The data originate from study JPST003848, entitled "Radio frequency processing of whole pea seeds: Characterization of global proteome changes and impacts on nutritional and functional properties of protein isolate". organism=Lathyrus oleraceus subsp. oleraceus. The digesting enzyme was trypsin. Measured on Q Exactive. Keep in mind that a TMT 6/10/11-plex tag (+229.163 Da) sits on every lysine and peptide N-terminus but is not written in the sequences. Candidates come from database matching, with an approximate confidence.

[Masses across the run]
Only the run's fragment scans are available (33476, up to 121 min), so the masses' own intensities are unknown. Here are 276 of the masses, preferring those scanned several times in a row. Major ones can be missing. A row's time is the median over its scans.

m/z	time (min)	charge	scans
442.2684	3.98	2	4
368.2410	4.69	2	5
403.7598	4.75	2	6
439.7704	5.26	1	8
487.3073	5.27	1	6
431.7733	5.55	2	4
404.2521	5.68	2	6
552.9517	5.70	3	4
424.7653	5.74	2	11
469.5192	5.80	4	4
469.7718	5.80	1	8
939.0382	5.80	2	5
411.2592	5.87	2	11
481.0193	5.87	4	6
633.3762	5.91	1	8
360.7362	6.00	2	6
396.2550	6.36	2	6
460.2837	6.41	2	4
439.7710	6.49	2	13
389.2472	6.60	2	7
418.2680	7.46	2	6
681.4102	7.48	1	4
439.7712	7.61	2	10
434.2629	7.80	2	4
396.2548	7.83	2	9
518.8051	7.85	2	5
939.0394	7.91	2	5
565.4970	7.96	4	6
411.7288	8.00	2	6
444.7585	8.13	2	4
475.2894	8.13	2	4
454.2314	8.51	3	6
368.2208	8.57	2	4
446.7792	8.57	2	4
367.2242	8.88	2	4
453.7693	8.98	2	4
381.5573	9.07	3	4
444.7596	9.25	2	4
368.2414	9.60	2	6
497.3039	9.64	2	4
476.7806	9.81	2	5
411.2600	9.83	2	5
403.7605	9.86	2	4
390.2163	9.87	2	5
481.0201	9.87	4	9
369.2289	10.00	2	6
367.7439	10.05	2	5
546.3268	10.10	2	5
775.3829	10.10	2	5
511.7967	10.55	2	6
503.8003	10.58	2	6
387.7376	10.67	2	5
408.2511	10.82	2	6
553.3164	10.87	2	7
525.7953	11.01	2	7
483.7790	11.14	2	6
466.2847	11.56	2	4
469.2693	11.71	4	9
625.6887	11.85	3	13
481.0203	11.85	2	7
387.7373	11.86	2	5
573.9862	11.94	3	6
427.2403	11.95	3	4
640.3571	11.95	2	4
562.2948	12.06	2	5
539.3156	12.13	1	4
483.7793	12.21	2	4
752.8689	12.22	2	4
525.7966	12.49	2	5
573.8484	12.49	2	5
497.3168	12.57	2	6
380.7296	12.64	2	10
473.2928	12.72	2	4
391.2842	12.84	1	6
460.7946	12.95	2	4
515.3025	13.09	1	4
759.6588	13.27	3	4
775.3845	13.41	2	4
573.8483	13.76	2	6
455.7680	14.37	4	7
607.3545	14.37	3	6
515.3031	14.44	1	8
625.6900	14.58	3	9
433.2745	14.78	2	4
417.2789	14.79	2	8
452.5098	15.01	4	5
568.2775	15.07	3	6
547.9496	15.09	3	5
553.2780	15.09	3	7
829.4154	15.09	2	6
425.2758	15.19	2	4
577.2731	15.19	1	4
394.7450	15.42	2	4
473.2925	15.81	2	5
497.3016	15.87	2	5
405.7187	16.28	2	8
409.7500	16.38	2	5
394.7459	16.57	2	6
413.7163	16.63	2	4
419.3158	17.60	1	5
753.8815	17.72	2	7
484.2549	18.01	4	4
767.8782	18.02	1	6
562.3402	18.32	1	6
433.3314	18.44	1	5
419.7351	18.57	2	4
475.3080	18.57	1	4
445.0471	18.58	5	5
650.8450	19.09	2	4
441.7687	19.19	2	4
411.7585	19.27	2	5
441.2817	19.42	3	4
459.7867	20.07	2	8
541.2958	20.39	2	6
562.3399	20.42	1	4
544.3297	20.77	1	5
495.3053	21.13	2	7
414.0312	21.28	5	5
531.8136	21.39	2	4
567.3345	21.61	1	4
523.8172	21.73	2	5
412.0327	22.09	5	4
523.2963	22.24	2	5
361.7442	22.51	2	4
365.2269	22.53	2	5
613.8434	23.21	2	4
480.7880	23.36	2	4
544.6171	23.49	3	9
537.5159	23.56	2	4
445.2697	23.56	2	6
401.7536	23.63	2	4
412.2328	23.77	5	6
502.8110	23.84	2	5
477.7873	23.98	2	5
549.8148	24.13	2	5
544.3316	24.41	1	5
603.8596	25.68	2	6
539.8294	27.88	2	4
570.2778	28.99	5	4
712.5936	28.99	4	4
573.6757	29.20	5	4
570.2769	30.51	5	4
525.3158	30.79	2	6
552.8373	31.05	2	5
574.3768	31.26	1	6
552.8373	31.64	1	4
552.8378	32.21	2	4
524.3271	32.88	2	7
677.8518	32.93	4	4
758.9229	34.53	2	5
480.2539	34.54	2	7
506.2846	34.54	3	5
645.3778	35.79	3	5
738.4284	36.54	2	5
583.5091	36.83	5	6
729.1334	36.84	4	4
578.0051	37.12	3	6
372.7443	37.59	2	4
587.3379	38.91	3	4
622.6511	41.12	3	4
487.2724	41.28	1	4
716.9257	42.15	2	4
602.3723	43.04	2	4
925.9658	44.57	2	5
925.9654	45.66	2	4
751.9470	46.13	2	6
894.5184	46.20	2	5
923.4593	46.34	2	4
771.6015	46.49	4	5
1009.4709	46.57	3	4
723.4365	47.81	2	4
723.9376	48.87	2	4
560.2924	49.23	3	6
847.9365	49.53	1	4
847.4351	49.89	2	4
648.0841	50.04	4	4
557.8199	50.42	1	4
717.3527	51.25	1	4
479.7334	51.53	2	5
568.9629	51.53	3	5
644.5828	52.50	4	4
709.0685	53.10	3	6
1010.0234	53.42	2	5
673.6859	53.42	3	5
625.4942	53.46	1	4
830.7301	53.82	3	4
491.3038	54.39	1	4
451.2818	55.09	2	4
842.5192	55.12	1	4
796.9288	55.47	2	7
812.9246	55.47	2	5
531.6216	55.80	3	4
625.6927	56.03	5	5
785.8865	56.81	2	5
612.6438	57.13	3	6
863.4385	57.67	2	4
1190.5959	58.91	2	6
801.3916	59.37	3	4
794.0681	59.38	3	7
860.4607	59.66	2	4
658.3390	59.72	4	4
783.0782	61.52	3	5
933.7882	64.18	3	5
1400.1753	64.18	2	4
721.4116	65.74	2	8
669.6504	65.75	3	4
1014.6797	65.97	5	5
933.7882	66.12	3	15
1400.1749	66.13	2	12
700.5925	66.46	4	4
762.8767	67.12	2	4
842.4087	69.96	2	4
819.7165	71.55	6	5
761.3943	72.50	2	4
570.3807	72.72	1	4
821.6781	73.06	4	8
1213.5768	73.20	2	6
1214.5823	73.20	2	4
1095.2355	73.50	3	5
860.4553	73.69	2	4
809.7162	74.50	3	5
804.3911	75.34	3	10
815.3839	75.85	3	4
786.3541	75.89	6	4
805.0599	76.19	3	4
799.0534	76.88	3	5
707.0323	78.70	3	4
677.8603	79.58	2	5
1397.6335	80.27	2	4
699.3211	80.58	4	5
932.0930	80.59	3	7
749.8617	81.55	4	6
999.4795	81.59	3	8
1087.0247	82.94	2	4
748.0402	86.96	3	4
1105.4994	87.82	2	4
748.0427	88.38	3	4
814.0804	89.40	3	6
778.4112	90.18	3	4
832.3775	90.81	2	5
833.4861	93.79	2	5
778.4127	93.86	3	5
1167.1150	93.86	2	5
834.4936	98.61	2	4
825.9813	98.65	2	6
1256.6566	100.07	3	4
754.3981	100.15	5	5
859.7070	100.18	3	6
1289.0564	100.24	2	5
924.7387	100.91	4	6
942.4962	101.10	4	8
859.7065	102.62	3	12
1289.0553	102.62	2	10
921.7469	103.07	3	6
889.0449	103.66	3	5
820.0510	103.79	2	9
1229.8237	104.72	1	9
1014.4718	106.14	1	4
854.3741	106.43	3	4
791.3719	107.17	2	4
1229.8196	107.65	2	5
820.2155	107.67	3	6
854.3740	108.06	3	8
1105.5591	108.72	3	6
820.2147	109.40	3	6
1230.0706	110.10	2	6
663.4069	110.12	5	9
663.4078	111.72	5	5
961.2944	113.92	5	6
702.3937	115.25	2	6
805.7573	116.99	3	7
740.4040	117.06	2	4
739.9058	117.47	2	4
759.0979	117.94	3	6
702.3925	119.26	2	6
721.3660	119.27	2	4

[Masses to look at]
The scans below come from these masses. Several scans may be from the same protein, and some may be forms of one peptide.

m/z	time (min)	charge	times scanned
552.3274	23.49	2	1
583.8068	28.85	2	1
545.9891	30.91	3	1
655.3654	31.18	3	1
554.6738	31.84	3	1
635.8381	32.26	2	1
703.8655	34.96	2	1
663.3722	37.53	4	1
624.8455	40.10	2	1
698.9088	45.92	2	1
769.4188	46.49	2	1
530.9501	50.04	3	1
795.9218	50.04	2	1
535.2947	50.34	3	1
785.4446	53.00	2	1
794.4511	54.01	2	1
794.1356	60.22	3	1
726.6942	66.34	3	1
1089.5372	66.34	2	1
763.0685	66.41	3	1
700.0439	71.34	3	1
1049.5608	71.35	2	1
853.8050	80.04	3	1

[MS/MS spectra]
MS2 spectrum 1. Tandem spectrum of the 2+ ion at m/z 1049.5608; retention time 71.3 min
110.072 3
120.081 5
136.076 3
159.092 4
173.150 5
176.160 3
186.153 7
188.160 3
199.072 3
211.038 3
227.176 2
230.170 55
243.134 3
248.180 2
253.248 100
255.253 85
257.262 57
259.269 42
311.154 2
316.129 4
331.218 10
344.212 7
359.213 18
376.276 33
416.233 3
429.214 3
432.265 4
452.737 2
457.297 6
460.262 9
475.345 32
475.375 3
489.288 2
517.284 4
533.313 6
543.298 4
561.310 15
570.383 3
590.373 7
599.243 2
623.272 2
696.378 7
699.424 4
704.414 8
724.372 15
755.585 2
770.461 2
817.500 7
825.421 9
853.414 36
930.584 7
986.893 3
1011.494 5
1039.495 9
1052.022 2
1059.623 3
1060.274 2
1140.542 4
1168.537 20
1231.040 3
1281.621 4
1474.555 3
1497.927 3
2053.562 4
Marked peaks:
imm Y: 136.076
imm W: 159.092
intact tag: 230.170
a1: 331.218
b1: 359.213
y1: 376.276
WEL internal: 429.214
a2: 432.265
b2: 460.262
y2: 475.345
a3: 533.313
b3-H2O: 543.298
b3: 561.310
y3: 590.373
a4: 696.378
y4: 704.414
b4: 724.372
y5: 817.500
a5: 825.421
b5: 853.414
y6: 930.584
a6: 1011.494
b6: 1039.495
y7: 1059.623
a7: 1140.542
b7: 1168.537
b8: 1281.621
Candidate peptides:
1. ETTYEWELLNDVK (confidence 99%)
Source protein: Endoplasmin homolog (KIW84_060072, A0A9D4VYL1)

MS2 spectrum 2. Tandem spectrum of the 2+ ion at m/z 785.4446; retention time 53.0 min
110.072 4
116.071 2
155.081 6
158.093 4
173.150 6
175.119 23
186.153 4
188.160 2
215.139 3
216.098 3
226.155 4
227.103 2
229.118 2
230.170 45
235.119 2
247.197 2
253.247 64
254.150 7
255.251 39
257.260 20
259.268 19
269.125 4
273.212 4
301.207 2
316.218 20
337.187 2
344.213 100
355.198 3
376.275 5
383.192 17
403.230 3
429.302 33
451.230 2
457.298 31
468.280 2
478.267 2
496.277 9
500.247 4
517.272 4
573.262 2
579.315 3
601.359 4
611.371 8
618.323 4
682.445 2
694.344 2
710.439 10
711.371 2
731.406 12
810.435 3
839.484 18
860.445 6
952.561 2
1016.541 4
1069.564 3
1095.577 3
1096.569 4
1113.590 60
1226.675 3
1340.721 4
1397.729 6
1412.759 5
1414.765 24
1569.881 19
Marked peaks:
PG internal: 155.081
y1-NH3: 158.093
y1: 175.119
IT internal: 215.139
TN internal: 216.098
VE internal: 229.118
intact tag: 230.170
PGV internal: 254.150
a1: 316.218
b1: 344.213
PGVE internal: 383.192
y3: 403.230
a2: 429.302
b2: 457.298
PGVEI internal: 496.277
y4-NH3: 500.247
y4: 517.272
b4: 611.371
y5: 618.323
a5: 682.445
b5: 710.439
y6: 731.406
b6: 839.484
y7: 860.445
b7: 952.561
y9: 1016.541
y10-H2O: 1095.577
y10-NH3: 1096.569
y10: 1113.590
y11: 1226.675
precursor: 1569.881
Candidate peptides:
1. NIPGVEITNVER (confidence 99%)
Source protein: 60S ribosomal protein L4 (KIW84_061902, A0A9D4W4E5)

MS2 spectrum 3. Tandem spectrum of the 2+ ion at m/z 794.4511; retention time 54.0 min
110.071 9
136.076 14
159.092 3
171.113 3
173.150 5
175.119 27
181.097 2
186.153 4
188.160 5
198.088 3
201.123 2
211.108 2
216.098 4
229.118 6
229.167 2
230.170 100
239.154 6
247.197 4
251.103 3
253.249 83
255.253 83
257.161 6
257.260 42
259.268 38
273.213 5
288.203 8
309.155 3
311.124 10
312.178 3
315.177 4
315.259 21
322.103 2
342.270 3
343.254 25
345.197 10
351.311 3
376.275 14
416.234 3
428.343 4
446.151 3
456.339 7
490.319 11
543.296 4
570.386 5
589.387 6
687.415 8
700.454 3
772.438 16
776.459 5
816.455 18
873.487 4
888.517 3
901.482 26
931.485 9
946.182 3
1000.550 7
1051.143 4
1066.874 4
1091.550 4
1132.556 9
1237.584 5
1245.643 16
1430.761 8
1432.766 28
Marked peaks:
y1: 175.119
intact tag: 230.170
y2-NH3: 257.161
a1: 315.259
b1: 343.254
a2: 428.343
NSDE internal: 446.151
b2: 456.339
b3: 570.386
y6: 687.415
b5: 772.438
y7: 816.455
a6: 873.487
b6: 901.482
y8: 931.485
b7: 1000.550
y10: 1132.556
y11: 1245.643
Candidate peptides:
1. IINSDEVQSVVR (confidence 99%)
Source protein: 60S ribosomal protein L4 (KIW84_061902, A0A9D4W4E5)

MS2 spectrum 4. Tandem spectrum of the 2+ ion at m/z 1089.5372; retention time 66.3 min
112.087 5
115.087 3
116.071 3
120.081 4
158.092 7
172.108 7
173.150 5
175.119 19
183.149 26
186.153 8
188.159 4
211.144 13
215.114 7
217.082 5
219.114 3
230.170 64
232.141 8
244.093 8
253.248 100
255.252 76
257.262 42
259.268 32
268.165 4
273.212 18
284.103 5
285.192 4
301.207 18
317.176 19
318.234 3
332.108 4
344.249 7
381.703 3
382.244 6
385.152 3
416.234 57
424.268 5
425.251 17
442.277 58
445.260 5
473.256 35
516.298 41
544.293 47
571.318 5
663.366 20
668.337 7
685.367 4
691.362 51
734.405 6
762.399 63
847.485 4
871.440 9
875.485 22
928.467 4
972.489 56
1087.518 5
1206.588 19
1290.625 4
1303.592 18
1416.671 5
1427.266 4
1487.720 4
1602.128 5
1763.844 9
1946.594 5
Marked peaks:
imm R-NH3: 112.087
imm F: 120.081
y1-NH3: 158.092
y1: 175.119
PI-CO internal: 183.149
PI internal: 211.144
y2-NH3: 215.114
SE internal: 217.082
AF internal: 219.114
intact tag: 230.170
y2: 232.141
NE internal: 244.093
PIG internal: 268.165
a1: 273.212
b1: 301.207
SED internal: 332.108
b2: 416.234
y4-H2O: 424.268
y4-NH3: 425.251
y4: 442.277
a3: 445.260
b3: 473.256
a4: 516.298
b4: 544.293
y5: 571.318
a5: 663.366
y6-NH3: 668.337
y6: 685.367
b5: 691.362
a6: 734.405
b6: 762.399
a7: 847.485
y7: 871.440
b7: 875.485
y8: 972.489
y9: 1087.518
b10: 1206.588
y11: 1303.592
y12: 1416.671
y13: 1487.720
Candidate peptides:
1. ADGAFAISEDTWNEPIGR (confidence 99%)
Source protein: Endoplasmin homolog (KIW84_060072, A0A9D4VYL1)

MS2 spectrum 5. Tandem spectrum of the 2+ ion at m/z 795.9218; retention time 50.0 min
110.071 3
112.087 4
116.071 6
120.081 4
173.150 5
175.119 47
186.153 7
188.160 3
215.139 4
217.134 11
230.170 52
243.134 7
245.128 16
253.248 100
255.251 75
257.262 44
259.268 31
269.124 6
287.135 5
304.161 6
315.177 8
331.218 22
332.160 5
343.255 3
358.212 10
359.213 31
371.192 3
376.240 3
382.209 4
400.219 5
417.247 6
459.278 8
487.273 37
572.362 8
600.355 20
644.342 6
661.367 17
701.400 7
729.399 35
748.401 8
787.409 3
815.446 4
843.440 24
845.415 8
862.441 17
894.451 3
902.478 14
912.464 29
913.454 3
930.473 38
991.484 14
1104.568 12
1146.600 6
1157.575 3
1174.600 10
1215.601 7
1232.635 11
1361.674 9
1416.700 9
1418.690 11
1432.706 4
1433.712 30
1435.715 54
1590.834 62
Marked peaks:
imm R-NH3: 112.087
imm F: 120.081
y1: 175.119
LE-CO internal: 215.139
PF-CO internal: 217.134
intact tag: 230.170
LE internal: 243.134
PF internal: 245.128
y2-NH3: 287.135
y2: 304.161
a1: 331.218
SPF internal: 332.160
PFL internal: 358.212
b1: 359.213
QLE internal: 371.192
y3-NH3: 400.219
y3: 417.247
a2: 459.278
b2: 487.273
a3: 572.362
b3: 600.355
y5-NH3: 644.342
y5: 661.367
a4: 701.400
b4: 729.399
y6: 748.401
precursor-NH3^2: 787.409
a5: 815.446
b5: 843.440
y7-NH3: 845.415
y7: 862.441
a6: 902.478
b6-H2O: 912.464
b6-NH3: 913.454
b6: 930.473
y8: 991.484
y9: 1104.568
a8: 1146.600
b8-NH3: 1157.575
b8: 1174.600
y10-NH3: 1215.601
y10: 1232.635
precursor: 1590.834
Candidate peptides:
1. EQLENSPFLER (confidence 99%)
Source protein: Endoplasmin homolog (KIW84_060072, A0A9D4VYL1)

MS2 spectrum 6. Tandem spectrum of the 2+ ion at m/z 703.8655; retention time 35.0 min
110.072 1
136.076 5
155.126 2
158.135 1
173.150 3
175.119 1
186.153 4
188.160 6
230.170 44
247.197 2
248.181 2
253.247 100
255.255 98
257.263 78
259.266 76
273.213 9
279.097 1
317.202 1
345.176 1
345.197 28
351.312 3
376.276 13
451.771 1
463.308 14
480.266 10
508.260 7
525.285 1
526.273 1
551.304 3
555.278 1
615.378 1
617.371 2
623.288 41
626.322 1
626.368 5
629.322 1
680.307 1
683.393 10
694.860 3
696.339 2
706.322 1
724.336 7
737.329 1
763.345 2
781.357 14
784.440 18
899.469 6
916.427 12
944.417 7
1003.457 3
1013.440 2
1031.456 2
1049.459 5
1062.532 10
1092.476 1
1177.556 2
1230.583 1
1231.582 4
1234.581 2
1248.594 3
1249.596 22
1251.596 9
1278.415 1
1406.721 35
Marked peaks:
imm Y: 136.076
intact tag: 230.170
a1: 317.202
b1: 345.197
y1: 376.276
y2: 463.308
a2: 480.266
b2: 508.260
b3: 623.288
y3: 626.368
y4: 683.393
precursor-H2O^2: 694.860
a4: 696.339
b4-H2O: 706.322
b4: 724.336
b5-H2O: 763.345
b5: 781.357
y5: 784.440
y6: 899.469
a6: 916.427
b6: 944.417
a7: 1003.457
b7-H2O: 1013.440
b7: 1031.456
y7: 1062.532
precursor: 1406.721
Candidate peptides:
1. DYDTGYSK (confidence 99%)
Source protein: RRM domain-containing protein (KIW84_074014, A0A9D4VQF2)

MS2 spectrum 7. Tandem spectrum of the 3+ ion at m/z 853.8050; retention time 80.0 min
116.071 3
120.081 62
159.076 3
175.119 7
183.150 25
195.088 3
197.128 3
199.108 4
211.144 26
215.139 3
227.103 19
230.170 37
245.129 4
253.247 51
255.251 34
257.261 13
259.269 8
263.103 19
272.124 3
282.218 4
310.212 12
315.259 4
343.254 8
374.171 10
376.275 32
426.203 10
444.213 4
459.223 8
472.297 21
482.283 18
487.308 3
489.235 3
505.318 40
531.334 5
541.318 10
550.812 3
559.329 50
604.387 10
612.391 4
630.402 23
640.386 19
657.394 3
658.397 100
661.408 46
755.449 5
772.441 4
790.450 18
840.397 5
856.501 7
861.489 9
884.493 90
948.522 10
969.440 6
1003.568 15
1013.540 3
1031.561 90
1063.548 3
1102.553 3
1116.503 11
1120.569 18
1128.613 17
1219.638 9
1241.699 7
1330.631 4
Marked peaks:
imm F: 120.081
SA internal: 159.076
PL-CO internal: 183.150
VP internal: 197.128
PE-CO internal: 199.108
PL internal: 211.144
PE internal: 227.103
intact tag: 230.170
FP internal: 245.129
VGD internal: 272.124
PLV internal: 310.212
a1: 315.259
b1: 343.254
PEF internal: 374.171
y1: 376.275
b2: 472.297
y2-H2O: 487.308
y2: 505.318
a3: 531.334
b3-H2O: 541.318
b3: 559.329
y3: 604.387
a4: 630.402
b4-H2O: 640.386
b4: 658.397
y4: 661.408
b5: 755.449
y5-H2O: 772.441
y5: 790.450
a6: 856.501
y6: 861.489
b6: 884.493
y7: 948.522
a7: 1003.568
b7: 1031.561
y8: 1063.548
y9-H2O: 1102.553
y9: 1120.569
b8: 1128.613
y10: 1219.638
b9: 1241.699
Candidate peptides:
1. IESVPEFPLVVGDSAEGVEK (confidence 99%)
Source protein: 60S ribosomal protein L4 (KIW84_061902, A0A9D4W4E5)

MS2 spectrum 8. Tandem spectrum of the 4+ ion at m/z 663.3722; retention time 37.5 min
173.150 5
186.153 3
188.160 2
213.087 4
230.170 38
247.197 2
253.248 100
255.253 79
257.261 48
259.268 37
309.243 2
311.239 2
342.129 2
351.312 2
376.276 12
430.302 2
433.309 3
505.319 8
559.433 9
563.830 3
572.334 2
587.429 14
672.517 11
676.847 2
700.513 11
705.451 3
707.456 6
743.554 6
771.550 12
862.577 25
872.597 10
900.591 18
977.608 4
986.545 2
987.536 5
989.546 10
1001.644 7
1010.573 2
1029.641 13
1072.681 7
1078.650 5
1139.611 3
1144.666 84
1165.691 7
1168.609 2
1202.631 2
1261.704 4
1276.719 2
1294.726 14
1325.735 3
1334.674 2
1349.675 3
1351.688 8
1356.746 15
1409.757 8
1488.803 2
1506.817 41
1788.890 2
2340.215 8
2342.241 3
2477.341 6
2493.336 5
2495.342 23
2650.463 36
Marked peaks:
intact tag: 230.170
EDP internal: 342.129
y1: 376.276
y2: 505.319
a1: 559.433
b6-H2O^2: 563.830
b1: 587.429
a2: 672.517
b2: 700.513
a3: 743.554
b3: 771.550
y3: 862.577
a4: 872.597
b4: 900.591
y4: 977.608
a5: 1001.644
b5: 1029.641
y5: 1078.650
b6: 1144.666
y6: 1165.691
y7-H2O: 1276.719
y7: 1294.726
precursor^2: 1325.735
b8: 1356.746
y8: 1409.757
y9-H2O: 1488.803
y9: 1506.817
b12: 1788.890
precursor: 2650.463
Candidate peptides:
1. KLAEEDPDESTDKEK (confidence 99%)
Source protein: Endoplasmin homolog (KIW84_060072, A0A9D4VYL1)

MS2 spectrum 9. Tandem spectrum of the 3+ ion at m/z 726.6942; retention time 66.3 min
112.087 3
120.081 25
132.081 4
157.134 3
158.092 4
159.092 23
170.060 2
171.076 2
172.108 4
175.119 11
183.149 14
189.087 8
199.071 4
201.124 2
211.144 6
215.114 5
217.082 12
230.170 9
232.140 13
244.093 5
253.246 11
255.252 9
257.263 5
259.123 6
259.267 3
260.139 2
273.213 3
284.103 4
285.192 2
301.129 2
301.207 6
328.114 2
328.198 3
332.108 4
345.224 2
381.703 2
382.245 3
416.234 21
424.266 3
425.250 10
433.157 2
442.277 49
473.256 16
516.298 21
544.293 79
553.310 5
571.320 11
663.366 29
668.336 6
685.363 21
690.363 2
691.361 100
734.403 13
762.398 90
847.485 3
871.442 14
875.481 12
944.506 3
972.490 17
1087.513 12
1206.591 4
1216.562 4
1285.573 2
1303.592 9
The same neutral mass as scan 4, at another charge and at about the same time. Recurring here: scan 4's y2, y4, y5, y6, y7, y8, y9 and y11.
Marked peaks:
imm R-NH3: 112.087
imm F: 120.081
y1-NH3: 158.092
imm W: 159.092
y1: 175.119
PI-CO internal: 183.149
SE-CO internal: 189.087
SE-H2O internal: 199.071
IS internal: 201.124
PI internal: 211.144
y2-NH3: 215.114
SE internal: 217.082
intact tag: 230.170
y2: 232.140
NE internal: 244.093
a1: 273.213
WN internal: 301.129
b1: 301.207
y3-NH3: 328.198
SED internal: 332.108
y3: 345.224
b2: 416.234
y4-H2O: 424.266
y4-NH3: 425.250
SEDT internal: 433.157
y4: 442.277
b3: 473.256
a4: 516.298
b4: 544.293
y5-H2O: 553.310
y5: 571.320
a5: 663.366
y6-NH3: 668.336
y6: 685.363
b5: 691.361
a6: 734.403
b6: 762.398
a7: 847.485
y7: 871.442
b7: 875.481
b8-H2O: 944.506
y8: 972.490
y9: 1087.513
b10: 1206.591
y10: 1216.562
y11-H2O: 1285.573
y11: 1303.592
Candidate peptides:
1. ADGAFAISEDTWNEPIGR (confidence 99%)
Source protein: Endoplasmin homolog (KIW84_060072, A0A9D4VYL1)

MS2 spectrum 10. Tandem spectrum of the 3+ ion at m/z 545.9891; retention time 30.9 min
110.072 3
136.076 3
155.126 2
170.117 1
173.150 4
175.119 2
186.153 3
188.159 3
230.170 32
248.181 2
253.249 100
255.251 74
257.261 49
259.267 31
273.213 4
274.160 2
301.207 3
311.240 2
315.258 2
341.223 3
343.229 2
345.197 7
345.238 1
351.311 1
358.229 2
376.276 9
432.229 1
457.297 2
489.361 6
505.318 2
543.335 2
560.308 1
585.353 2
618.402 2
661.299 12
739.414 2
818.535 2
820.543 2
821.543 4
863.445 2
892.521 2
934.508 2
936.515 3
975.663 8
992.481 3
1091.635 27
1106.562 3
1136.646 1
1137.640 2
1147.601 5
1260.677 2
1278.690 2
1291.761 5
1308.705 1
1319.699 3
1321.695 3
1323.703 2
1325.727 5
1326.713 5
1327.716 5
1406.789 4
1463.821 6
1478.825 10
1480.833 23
Marked peaks:
intact tag: 230.170
b1: 345.197
y1: 376.276
b2: 432.229
y2: 489.361
y3: 618.402
b4: 661.299
y4: 975.663
b6: 1147.601
b7: 1260.677
y7: 1291.761
Candidate peptides:
1. DSNDKELK (confidence 90%)
Source protein: Endoplasmin homolog (KIW84_060072, A0A9D4VYL1)

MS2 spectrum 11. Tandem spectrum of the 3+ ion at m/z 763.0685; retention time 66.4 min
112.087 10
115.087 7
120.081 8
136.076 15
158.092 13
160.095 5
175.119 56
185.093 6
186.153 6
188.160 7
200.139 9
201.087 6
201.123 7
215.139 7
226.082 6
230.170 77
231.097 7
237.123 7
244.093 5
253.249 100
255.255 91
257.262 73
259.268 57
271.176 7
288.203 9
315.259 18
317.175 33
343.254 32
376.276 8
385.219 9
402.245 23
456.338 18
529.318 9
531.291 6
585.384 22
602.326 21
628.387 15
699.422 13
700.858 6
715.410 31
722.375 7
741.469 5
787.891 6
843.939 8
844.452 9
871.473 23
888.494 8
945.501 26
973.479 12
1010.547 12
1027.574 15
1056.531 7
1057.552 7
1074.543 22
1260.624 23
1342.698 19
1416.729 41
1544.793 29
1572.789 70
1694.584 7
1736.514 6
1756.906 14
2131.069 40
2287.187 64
Marked peaks:
imm R-NH3: 112.087
y1-NH3: 158.092
y1: 175.119
AE internal: 201.087
EN-H2O internal: 226.082
intact tag: 230.170
ET internal: 231.097
EN internal: 244.093
y2-NH3: 271.176
y2: 288.203
a1: 315.259
b1: 343.254
y3-NH3: 385.219
y3: 402.245
b2: 456.338
y4: 531.291
b3: 585.384
y5: 602.326
b4: 699.422
y6: 715.410
b10^2: 722.375
y7: 844.452
b6: 871.473
y8: 945.501
b7-NH3: 1010.547
b7: 1027.574
y9-H2O: 1056.531
y9: 1074.543
y10: 1260.624
b9: 1342.698
y11: 1416.729
a11: 1544.793
b11: 1572.789
b13: 1756.906
precursor: 2287.187
Candidate peptides:
1. LLENGDRWETEIAENLR (confidence 99%)
Source protein: 4Fe-4S ferredoxin-type domain-containing protein (KIW84_046175, A0A9D5AST5)

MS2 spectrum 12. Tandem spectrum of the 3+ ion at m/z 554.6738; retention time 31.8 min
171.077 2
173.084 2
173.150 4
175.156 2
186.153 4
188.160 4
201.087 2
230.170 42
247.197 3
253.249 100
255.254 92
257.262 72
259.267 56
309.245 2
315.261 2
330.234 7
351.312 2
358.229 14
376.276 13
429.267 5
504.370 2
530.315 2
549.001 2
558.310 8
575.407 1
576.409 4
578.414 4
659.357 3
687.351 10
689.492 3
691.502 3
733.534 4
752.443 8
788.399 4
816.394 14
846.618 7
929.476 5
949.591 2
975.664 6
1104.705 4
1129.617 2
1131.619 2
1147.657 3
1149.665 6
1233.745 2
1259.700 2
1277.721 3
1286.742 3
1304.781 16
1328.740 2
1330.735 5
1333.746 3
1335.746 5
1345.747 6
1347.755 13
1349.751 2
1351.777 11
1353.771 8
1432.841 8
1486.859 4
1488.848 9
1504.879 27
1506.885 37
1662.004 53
Marked peaks:
intact tag: 230.170
a1: 330.234
b1: 358.229
y1: 376.276
b2: 429.267
a3: 530.315
precursor-NH3^3: 549.001
b3: 558.310
a4: 659.357
b4: 687.351
y2: 733.534
a5: 788.399
b5: 816.394
y3: 846.618
b6: 929.476
y4: 975.664
y5: 1104.705
y6: 1233.745
b7: 1286.742
y7: 1304.781
precursor: 1662.004
Candidate peptides:
1. QAEEEIKK (confidence 99%)
Source protein: RRM domain-containing protein (KIW84_074014, A0A9D4VQF2)

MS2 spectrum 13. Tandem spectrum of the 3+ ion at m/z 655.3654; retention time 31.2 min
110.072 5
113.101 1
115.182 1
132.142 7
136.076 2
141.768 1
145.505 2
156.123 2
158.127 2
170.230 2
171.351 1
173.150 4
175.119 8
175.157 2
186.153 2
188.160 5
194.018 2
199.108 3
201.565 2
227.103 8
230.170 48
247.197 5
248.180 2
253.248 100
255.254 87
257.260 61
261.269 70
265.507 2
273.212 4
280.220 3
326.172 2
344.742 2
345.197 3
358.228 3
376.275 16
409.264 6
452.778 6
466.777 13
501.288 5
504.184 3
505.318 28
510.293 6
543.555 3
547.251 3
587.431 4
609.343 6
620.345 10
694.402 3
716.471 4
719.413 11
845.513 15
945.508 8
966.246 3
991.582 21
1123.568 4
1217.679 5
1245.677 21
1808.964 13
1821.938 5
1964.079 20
Marked peaks:
intact tag: 230.170
PEV internal: 326.172
y1: 376.275
b4^2: 466.777
b5-H2O^2: 501.288
y2: 505.318
b5^2: 510.293
b1: 587.431
y3: 620.345
b2: 716.471
y4: 719.413
b3: 845.513
y6: 945.508
a7: 1217.679
b7: 1245.677
precursor: 1964.079
Candidate peptides:
1. KEESSPEVDEK (confidence 99%)
Source protein: Endoplasmin homolog (KIW84_060072, A0A9D4VYL1)

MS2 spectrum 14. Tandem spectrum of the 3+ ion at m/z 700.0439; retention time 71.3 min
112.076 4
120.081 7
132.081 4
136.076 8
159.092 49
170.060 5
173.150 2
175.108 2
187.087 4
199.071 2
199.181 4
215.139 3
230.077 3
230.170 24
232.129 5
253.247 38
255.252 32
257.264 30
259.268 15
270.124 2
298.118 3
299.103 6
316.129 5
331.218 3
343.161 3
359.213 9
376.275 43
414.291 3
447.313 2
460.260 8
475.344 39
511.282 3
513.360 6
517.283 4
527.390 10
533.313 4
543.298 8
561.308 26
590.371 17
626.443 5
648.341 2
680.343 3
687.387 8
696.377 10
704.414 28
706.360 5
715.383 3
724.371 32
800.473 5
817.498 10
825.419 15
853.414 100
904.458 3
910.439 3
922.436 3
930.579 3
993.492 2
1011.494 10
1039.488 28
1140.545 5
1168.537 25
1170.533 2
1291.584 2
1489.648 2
Same neutral mass as scan 1, at another charge and at about the same time. The peaks in common include scan 1's b6, b7, y1, y2, y3, y4, y5 and y6.
Marked peaks:
imm Y: 136.076
imm W: 159.092
ND internal: 230.077
intact tag: 230.170
EW-H2O internal: 298.118
EW internal: 316.129
a1: 331.218
LND internal: 343.161
b1: 359.213
y1: 376.275
b2: 460.260
y2: 475.344
a3: 533.313
b3-H2O: 543.298
b3: 561.308
y3: 590.371
y4-NH3: 687.387
a4: 696.377
y4: 704.414
b4-H2O: 706.360
b4: 724.371
y5-NH3: 800.473
y5: 817.498
a5: 825.419
b5: 853.414
y6: 930.579
a6: 1011.494
b6: 1039.488
a7: 1140.545
b7: 1168.537
Candidate peptides:
1. ETTYEWELLNDVK (confidence 99%)
Source protein: Endoplasmin homolog (KIW84_060072, A0A9D4VYL1)

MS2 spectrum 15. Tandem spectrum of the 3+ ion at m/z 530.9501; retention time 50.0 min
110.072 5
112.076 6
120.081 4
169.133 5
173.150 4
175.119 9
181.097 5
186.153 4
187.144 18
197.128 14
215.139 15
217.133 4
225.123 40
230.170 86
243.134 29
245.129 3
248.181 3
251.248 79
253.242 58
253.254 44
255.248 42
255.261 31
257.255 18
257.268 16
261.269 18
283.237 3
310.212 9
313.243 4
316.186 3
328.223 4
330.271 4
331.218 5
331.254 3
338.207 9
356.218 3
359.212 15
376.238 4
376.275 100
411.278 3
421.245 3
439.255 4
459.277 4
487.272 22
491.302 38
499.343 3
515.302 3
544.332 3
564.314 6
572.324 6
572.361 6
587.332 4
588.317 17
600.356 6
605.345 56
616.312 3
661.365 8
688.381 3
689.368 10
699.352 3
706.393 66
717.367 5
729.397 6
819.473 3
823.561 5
The same neutral mass as scan 5, in a different charge state and at about the same time. The peaks in common include scan 5's b1, b2, b3, b4, y1 and y5.
Marked peaks:
imm F: 120.081
y1: 175.119
intact tag: 230.170
a1: 331.218
b1: 359.212
a2: 459.277
b2: 487.272
y4: 564.314
a3: 572.361
b3: 600.356
y5: 661.365
b4: 729.397
Candidate peptides:
1. EQLENSPFLER (confidence 90%)
Source protein: Endoplasmin homolog (KIW84_060072, A0A9D4VYL1)

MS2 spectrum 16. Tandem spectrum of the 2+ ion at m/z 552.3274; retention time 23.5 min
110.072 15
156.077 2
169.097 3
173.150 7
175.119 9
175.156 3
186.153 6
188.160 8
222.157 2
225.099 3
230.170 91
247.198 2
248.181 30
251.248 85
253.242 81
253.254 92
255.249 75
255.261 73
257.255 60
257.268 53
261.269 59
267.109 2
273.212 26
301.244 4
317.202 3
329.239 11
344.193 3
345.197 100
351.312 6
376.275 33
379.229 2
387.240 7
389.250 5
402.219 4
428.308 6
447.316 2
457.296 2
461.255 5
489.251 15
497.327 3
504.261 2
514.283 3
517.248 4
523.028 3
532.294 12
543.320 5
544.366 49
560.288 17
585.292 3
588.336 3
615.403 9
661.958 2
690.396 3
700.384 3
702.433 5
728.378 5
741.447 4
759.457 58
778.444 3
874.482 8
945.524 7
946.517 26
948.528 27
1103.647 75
Marked peaks:
intact tag: 230.170
a1: 317.202
b1: 345.197
y1: 376.275
b2: 402.219
y2: 447.316
a3: 461.255
b3: 489.251
a4: 532.294
precursor-H2O^2: 543.320
y3: 544.366
b4: 560.288
y4: 615.403
a6: 700.384
y5: 702.433
b6: 728.378
y6-H2O: 741.447
y6: 759.457
precursor: 1103.647
Candidate peptides:
1. N(deam)GSAPAK (confidence 99%)
Source protein: RRM domain-containing protein (KIW84_074014, A0A9D4VQF2)

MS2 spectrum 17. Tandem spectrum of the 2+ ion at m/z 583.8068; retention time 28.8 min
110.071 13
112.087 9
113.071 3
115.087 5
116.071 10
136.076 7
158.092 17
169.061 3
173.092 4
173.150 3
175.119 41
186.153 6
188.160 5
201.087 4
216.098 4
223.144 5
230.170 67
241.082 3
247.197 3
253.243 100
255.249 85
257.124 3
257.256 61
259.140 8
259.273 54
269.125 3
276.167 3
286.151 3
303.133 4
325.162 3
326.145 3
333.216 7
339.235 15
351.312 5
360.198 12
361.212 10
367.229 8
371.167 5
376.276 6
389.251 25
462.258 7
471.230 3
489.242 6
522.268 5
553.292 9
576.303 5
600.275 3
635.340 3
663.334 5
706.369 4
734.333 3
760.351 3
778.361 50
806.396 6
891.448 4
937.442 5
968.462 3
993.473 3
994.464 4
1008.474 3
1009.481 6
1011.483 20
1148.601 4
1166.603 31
Marked peaks:
imm R-NH3: 112.087
y1-NH3: 158.092
y1: 175.119
intact tag: 230.170
y2-NH3: 259.140
y2: 276.167
a1: 333.216
b1: 361.212
y3: 389.251
b2: 462.258
b3: 576.303
a4: 635.340
b4: 663.334
b5-H2O: 760.351
b5: 778.361
y7: 806.396
b6: 891.448
precursor: 1166.603
Candidate peptides:
1. MTNSDLTR (confidence 99%)
Source protein: 60S ribosomal protein L4 (KIW84_061902, A0A9D4W4E5)

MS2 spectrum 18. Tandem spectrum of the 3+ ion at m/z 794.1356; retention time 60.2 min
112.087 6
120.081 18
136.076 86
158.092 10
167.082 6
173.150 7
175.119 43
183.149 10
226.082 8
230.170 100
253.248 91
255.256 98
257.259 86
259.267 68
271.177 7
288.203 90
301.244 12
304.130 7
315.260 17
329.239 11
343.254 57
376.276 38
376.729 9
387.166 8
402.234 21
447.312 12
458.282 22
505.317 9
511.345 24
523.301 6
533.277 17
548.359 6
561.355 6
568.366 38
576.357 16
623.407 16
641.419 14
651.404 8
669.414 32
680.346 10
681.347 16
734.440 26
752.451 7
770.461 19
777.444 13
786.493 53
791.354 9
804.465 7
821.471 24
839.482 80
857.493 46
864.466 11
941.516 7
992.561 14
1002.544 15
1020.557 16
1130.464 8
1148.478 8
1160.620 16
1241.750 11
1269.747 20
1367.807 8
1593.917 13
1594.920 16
Marked peaks:
intact tag: 230.170
a1: 301.244
b1: 329.239
y1: 376.276
b2: 458.282
y2: 505.317
y3: 576.357
y5: 786.493
a7: 1241.750
b7: 1269.747
b10: 1594.920
Candidate peptides:
1. VEPVKEEPLDPLAEK (confidence 80%)
Source protein: Eukaryotic translation initiation factor 3 30 kDa subunit (KIW84_013395, A0A9D5BJY4), if the peptide is right

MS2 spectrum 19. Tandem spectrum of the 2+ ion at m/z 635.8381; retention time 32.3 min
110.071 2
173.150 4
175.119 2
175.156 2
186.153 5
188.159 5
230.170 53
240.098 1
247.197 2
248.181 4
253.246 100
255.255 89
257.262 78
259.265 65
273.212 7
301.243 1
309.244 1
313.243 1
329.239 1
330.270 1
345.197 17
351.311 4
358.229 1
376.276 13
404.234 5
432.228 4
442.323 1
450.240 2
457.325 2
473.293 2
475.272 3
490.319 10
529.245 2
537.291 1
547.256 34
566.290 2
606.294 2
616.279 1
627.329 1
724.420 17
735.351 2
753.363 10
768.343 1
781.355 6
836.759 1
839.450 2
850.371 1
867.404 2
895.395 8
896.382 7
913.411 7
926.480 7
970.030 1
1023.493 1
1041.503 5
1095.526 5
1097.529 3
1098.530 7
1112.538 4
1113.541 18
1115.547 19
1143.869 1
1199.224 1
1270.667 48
Marked peaks:
intact tag: 230.170
b1: 345.197
y1: 376.276
a2: 404.234
b2: 432.228
y2-NH3: 473.293
y2: 490.319
b3-H2O: 529.245
b3: 547.256
b4-H2O: 616.279
precursor-NH3^2: 627.329
y4: 724.420
a5: 753.363
b5: 781.355
y5: 839.450
a6: 867.404
b6: 895.395
y6: 926.480
precursor: 1270.667
Candidate peptides:
1. DSDSFNK (confidence 98%)
Source protein: RRM domain-containing protein (KIW84_074014, A0A9D4VQF2)

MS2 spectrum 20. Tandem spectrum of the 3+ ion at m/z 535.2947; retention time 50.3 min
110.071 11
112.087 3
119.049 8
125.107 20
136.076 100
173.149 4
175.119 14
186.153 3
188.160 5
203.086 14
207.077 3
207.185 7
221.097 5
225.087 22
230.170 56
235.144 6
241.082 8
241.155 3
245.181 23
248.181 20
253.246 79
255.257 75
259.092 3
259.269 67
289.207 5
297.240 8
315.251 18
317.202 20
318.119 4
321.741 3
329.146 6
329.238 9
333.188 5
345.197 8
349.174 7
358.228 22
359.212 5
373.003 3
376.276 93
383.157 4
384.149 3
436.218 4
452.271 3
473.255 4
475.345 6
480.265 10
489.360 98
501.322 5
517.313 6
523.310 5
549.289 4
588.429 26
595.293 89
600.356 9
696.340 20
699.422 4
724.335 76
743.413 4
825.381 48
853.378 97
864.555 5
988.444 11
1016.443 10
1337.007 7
Marked peaks:
imm Y: 136.076
intact tag: 230.170
EE-H2O internal: 241.082
y2^2: 245.181
EE internal: 259.092
a1: 289.207
b1: 317.202
y1: 376.276
a2: 452.271
b2: 480.265
y2: 489.360
y3: 588.429
b3: 595.293
a4: 696.340
b4: 724.335
a5: 825.381
b5: 853.378
a6: 988.444
b6: 1016.443
Candidate peptides:
1. SYDEEYVLK (confidence 99%)
Source protein: Beta-grasp domain-containing protein (KIW84_034770, A0A9D5B5P0)

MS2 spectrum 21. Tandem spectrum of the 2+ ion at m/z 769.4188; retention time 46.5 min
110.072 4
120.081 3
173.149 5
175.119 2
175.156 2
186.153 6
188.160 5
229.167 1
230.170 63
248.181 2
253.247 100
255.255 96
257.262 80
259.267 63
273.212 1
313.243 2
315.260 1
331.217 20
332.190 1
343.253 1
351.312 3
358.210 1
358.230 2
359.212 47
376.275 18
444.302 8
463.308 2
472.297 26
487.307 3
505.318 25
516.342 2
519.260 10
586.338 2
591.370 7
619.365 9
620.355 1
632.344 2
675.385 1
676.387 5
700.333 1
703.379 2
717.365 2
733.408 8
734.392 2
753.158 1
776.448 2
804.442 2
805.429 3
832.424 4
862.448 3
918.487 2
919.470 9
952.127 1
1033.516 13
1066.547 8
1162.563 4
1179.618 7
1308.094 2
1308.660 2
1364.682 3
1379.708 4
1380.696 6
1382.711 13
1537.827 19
Marked peaks:
imm F: 120.081
intact tag: 230.170
a1: 331.217
b1: 359.212
y1: 376.275
a2: 444.302
b2: 472.297
y2-H2O: 487.307
y2: 505.318
a3: 591.370
b3: 619.365
b4: 676.387
y4-NH3: 717.365
b5: 733.408
y4: 734.392
a6: 776.448
b6: 804.442
y5: 805.429
y6: 862.448
b7: 918.487
y7: 919.470
b8: 1033.516
y8: 1066.547
b9: 1162.563
y9: 1179.618
precursor: 1537.827
Candidate peptides:
1. ELFGGANDEK (confidence 99%)
Source protein: Eukaryotic translation initiation factor 3 30 kDa subunit (KIW84_013395, A0A9D5BJY4)

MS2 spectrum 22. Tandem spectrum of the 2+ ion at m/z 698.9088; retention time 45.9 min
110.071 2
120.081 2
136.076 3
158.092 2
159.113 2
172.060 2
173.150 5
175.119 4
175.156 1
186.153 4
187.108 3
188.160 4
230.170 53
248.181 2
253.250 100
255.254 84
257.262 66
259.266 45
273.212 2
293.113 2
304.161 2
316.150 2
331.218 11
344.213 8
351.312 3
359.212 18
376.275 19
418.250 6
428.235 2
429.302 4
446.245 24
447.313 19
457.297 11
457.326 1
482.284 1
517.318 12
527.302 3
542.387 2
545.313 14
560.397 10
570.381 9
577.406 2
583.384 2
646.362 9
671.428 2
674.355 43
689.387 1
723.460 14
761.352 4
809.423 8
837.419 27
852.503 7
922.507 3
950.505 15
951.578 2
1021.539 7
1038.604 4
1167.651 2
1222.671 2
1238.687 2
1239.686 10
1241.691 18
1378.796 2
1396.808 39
Marked peaks:
imm Y: 136.076
intact tag: 230.170
SVE internal: 316.150
a1: 331.218
b1: 359.212
y1: 376.275
a2: 418.250
b2-H2O: 428.235
y2-H2O: 429.302
b2: 446.245
y2: 447.313
a3: 517.318
b3-H2O: 527.302
y3-H2O: 542.387
b3: 545.313
y3: 560.397
a4: 646.362
b4: 674.355
y4: 723.460
a5: 809.423
b5: 837.419
y5: 852.503
a6: 922.507
b6: 950.505
y6: 951.578
b7: 1021.539
y7: 1038.604
precursor: 1396.808
Candidate peptides:
1. ESVEYLAK (confidence 99%)
Source protein: Water stress and hypersensitive response domain-containing protein (KIW84_033486, A0A9D4XVY5)

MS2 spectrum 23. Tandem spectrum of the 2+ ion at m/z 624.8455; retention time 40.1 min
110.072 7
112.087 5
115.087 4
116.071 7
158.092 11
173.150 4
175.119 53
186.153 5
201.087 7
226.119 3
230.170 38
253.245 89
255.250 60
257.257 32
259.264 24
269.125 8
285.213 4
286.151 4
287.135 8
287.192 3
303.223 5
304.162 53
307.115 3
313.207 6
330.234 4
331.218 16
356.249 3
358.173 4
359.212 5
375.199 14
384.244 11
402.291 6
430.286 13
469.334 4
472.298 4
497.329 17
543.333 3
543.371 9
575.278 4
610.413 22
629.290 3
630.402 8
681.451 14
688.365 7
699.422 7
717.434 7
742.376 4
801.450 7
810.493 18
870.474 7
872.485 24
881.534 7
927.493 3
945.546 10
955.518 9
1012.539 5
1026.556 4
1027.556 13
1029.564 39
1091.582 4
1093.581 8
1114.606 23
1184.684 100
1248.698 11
Marked peaks:
imm R-NH3: 112.087
y1-NH3: 158.092
y1: 175.119
intact tag: 230.170
y2-H2O: 286.151
y2-NH3: 287.135
y2: 304.162
y3-NH3: 358.173
y3: 375.199
b2-CH4SO: 384.244
b3-CH4SO: 497.329
y5: 575.278
b4-CH4SO: 610.413
b5-CH4SO: 681.451
y6: 688.365
y7: 801.450
b6-CH4SO: 810.493
y8: 872.485
b7-CH4SO: 881.534
Candidate peptides:
1. M(ox)ALLAEAER (confidence 99%)
Source protein: 60S ribosomal protein L4 (KIW84_061902, A0A9D4W4E5)

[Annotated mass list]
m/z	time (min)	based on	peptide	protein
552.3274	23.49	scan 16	N(deam)GSAPAK	RRM domain-containing protein (A0A9D4VQF2)
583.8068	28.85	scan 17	MTNSDLTR	60S ribosomal protein L4 (A0A9D4W4E5)
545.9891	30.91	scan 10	DSNDKELK	Endoplasmin homolog (A0A9D4VYL1)
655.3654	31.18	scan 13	KEESSPEVDEK	Endoplasmin homolog (A0A9D4VYL1)
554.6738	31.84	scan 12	QAEEEIKK	RRM domain-containing protein (A0A9D4VQF2)
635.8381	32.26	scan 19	DSDSFNK	RRM domain-containing protein (A0A9D4VQF2)
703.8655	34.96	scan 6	DYDTGYSK	RRM domain-containing protein (A0A9D4VQF2)
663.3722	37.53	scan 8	KLAEEDPDESTDKEK	Endoplasmin homolog (A0A9D4VYL1)
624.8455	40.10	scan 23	M(ox)ALLAEAER	60S ribosomal protein L4 (A0A9D4W4E5)
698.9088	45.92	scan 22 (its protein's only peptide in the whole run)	ESVEYLAK	Water stress and hypersensitive response domain-containing protein (A0A9D4XVY5) (rests on one peptide)
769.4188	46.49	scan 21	ELFGGANDEK	Eukaryotic translation initiation factor 3 30 kDa subunit (A0A9D5BJY4)
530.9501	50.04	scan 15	EQLENSPFLER	Endoplasmin homolog (A0A9D4VYL1)
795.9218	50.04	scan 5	EQLENSPFLER	Endoplasmin homolog (A0A9D4VYL1)
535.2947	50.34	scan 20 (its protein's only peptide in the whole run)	SYDEEYVLK	Beta-grasp domain-containing protein (A0A9D5B5P0) (rests on one peptide)
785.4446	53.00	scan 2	NIPGVEITNVER	60S ribosomal protein L4 (A0A9D4W4E5)
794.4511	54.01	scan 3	IINSDEVQSVVR	60S ribosomal protein L4 (A0A9D4W4E5)
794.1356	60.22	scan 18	VEPVKEEPLDPLAEK (uncertain)	Eukaryotic translation initiation factor 3 30 kDa subunit (A0A9D5BJY4), if the peptide is right
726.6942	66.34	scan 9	ADGAFAISEDTWNEPIGR	Endoplasmin homolog (A0A9D4VYL1)
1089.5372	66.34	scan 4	ADGAFAISEDTWNEPIGR	Endoplasmin homolog (A0A9D4VYL1)
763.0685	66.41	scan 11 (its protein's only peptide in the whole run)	LLENGDRWETEIAENLR	4Fe-4S ferredoxin-type domain-containing protein (A0A9D5AST5) (rests on one peptide)
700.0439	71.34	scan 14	ETTYEWELLNDVK	Endoplasmin homolog (A0A9D4VYL1)
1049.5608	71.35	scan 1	ETTYEWELLNDVK	Endoplasmin homolog (A0A9D4VYL1)
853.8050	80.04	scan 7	IESVPEFPLVVGDSAEGVEK	60S ribosomal protein L4 (A0A9D4W4E5)

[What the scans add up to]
- Scans 1, 4, 5, 8, 9, 10, 13, 14 and 15: 6 peptides of Endoplasmin homolog (KIW84_060072, A0A9D4VYL1). These scans cover residues 229-246, 336-348, 484-509, 579-589 and 633-640 of its 817 residues.
- Scans 2, 3, 7, 17 and 23: 5 peptides of 60S ribosomal protein L4 (KIW84_061902, A0A9D4W4E5). These scans cover residues 148-167, 228-239, 289-308 and 343-351 of its 405 residues.
- Scans 6, 12, 16 and 19: 4 peptides of RRM domain-containing protein (KIW84_074014, A0A9D4VQF2). These scans cover residues 31-38, 173-179, 489-496 and 505-511 of its 1673 residues.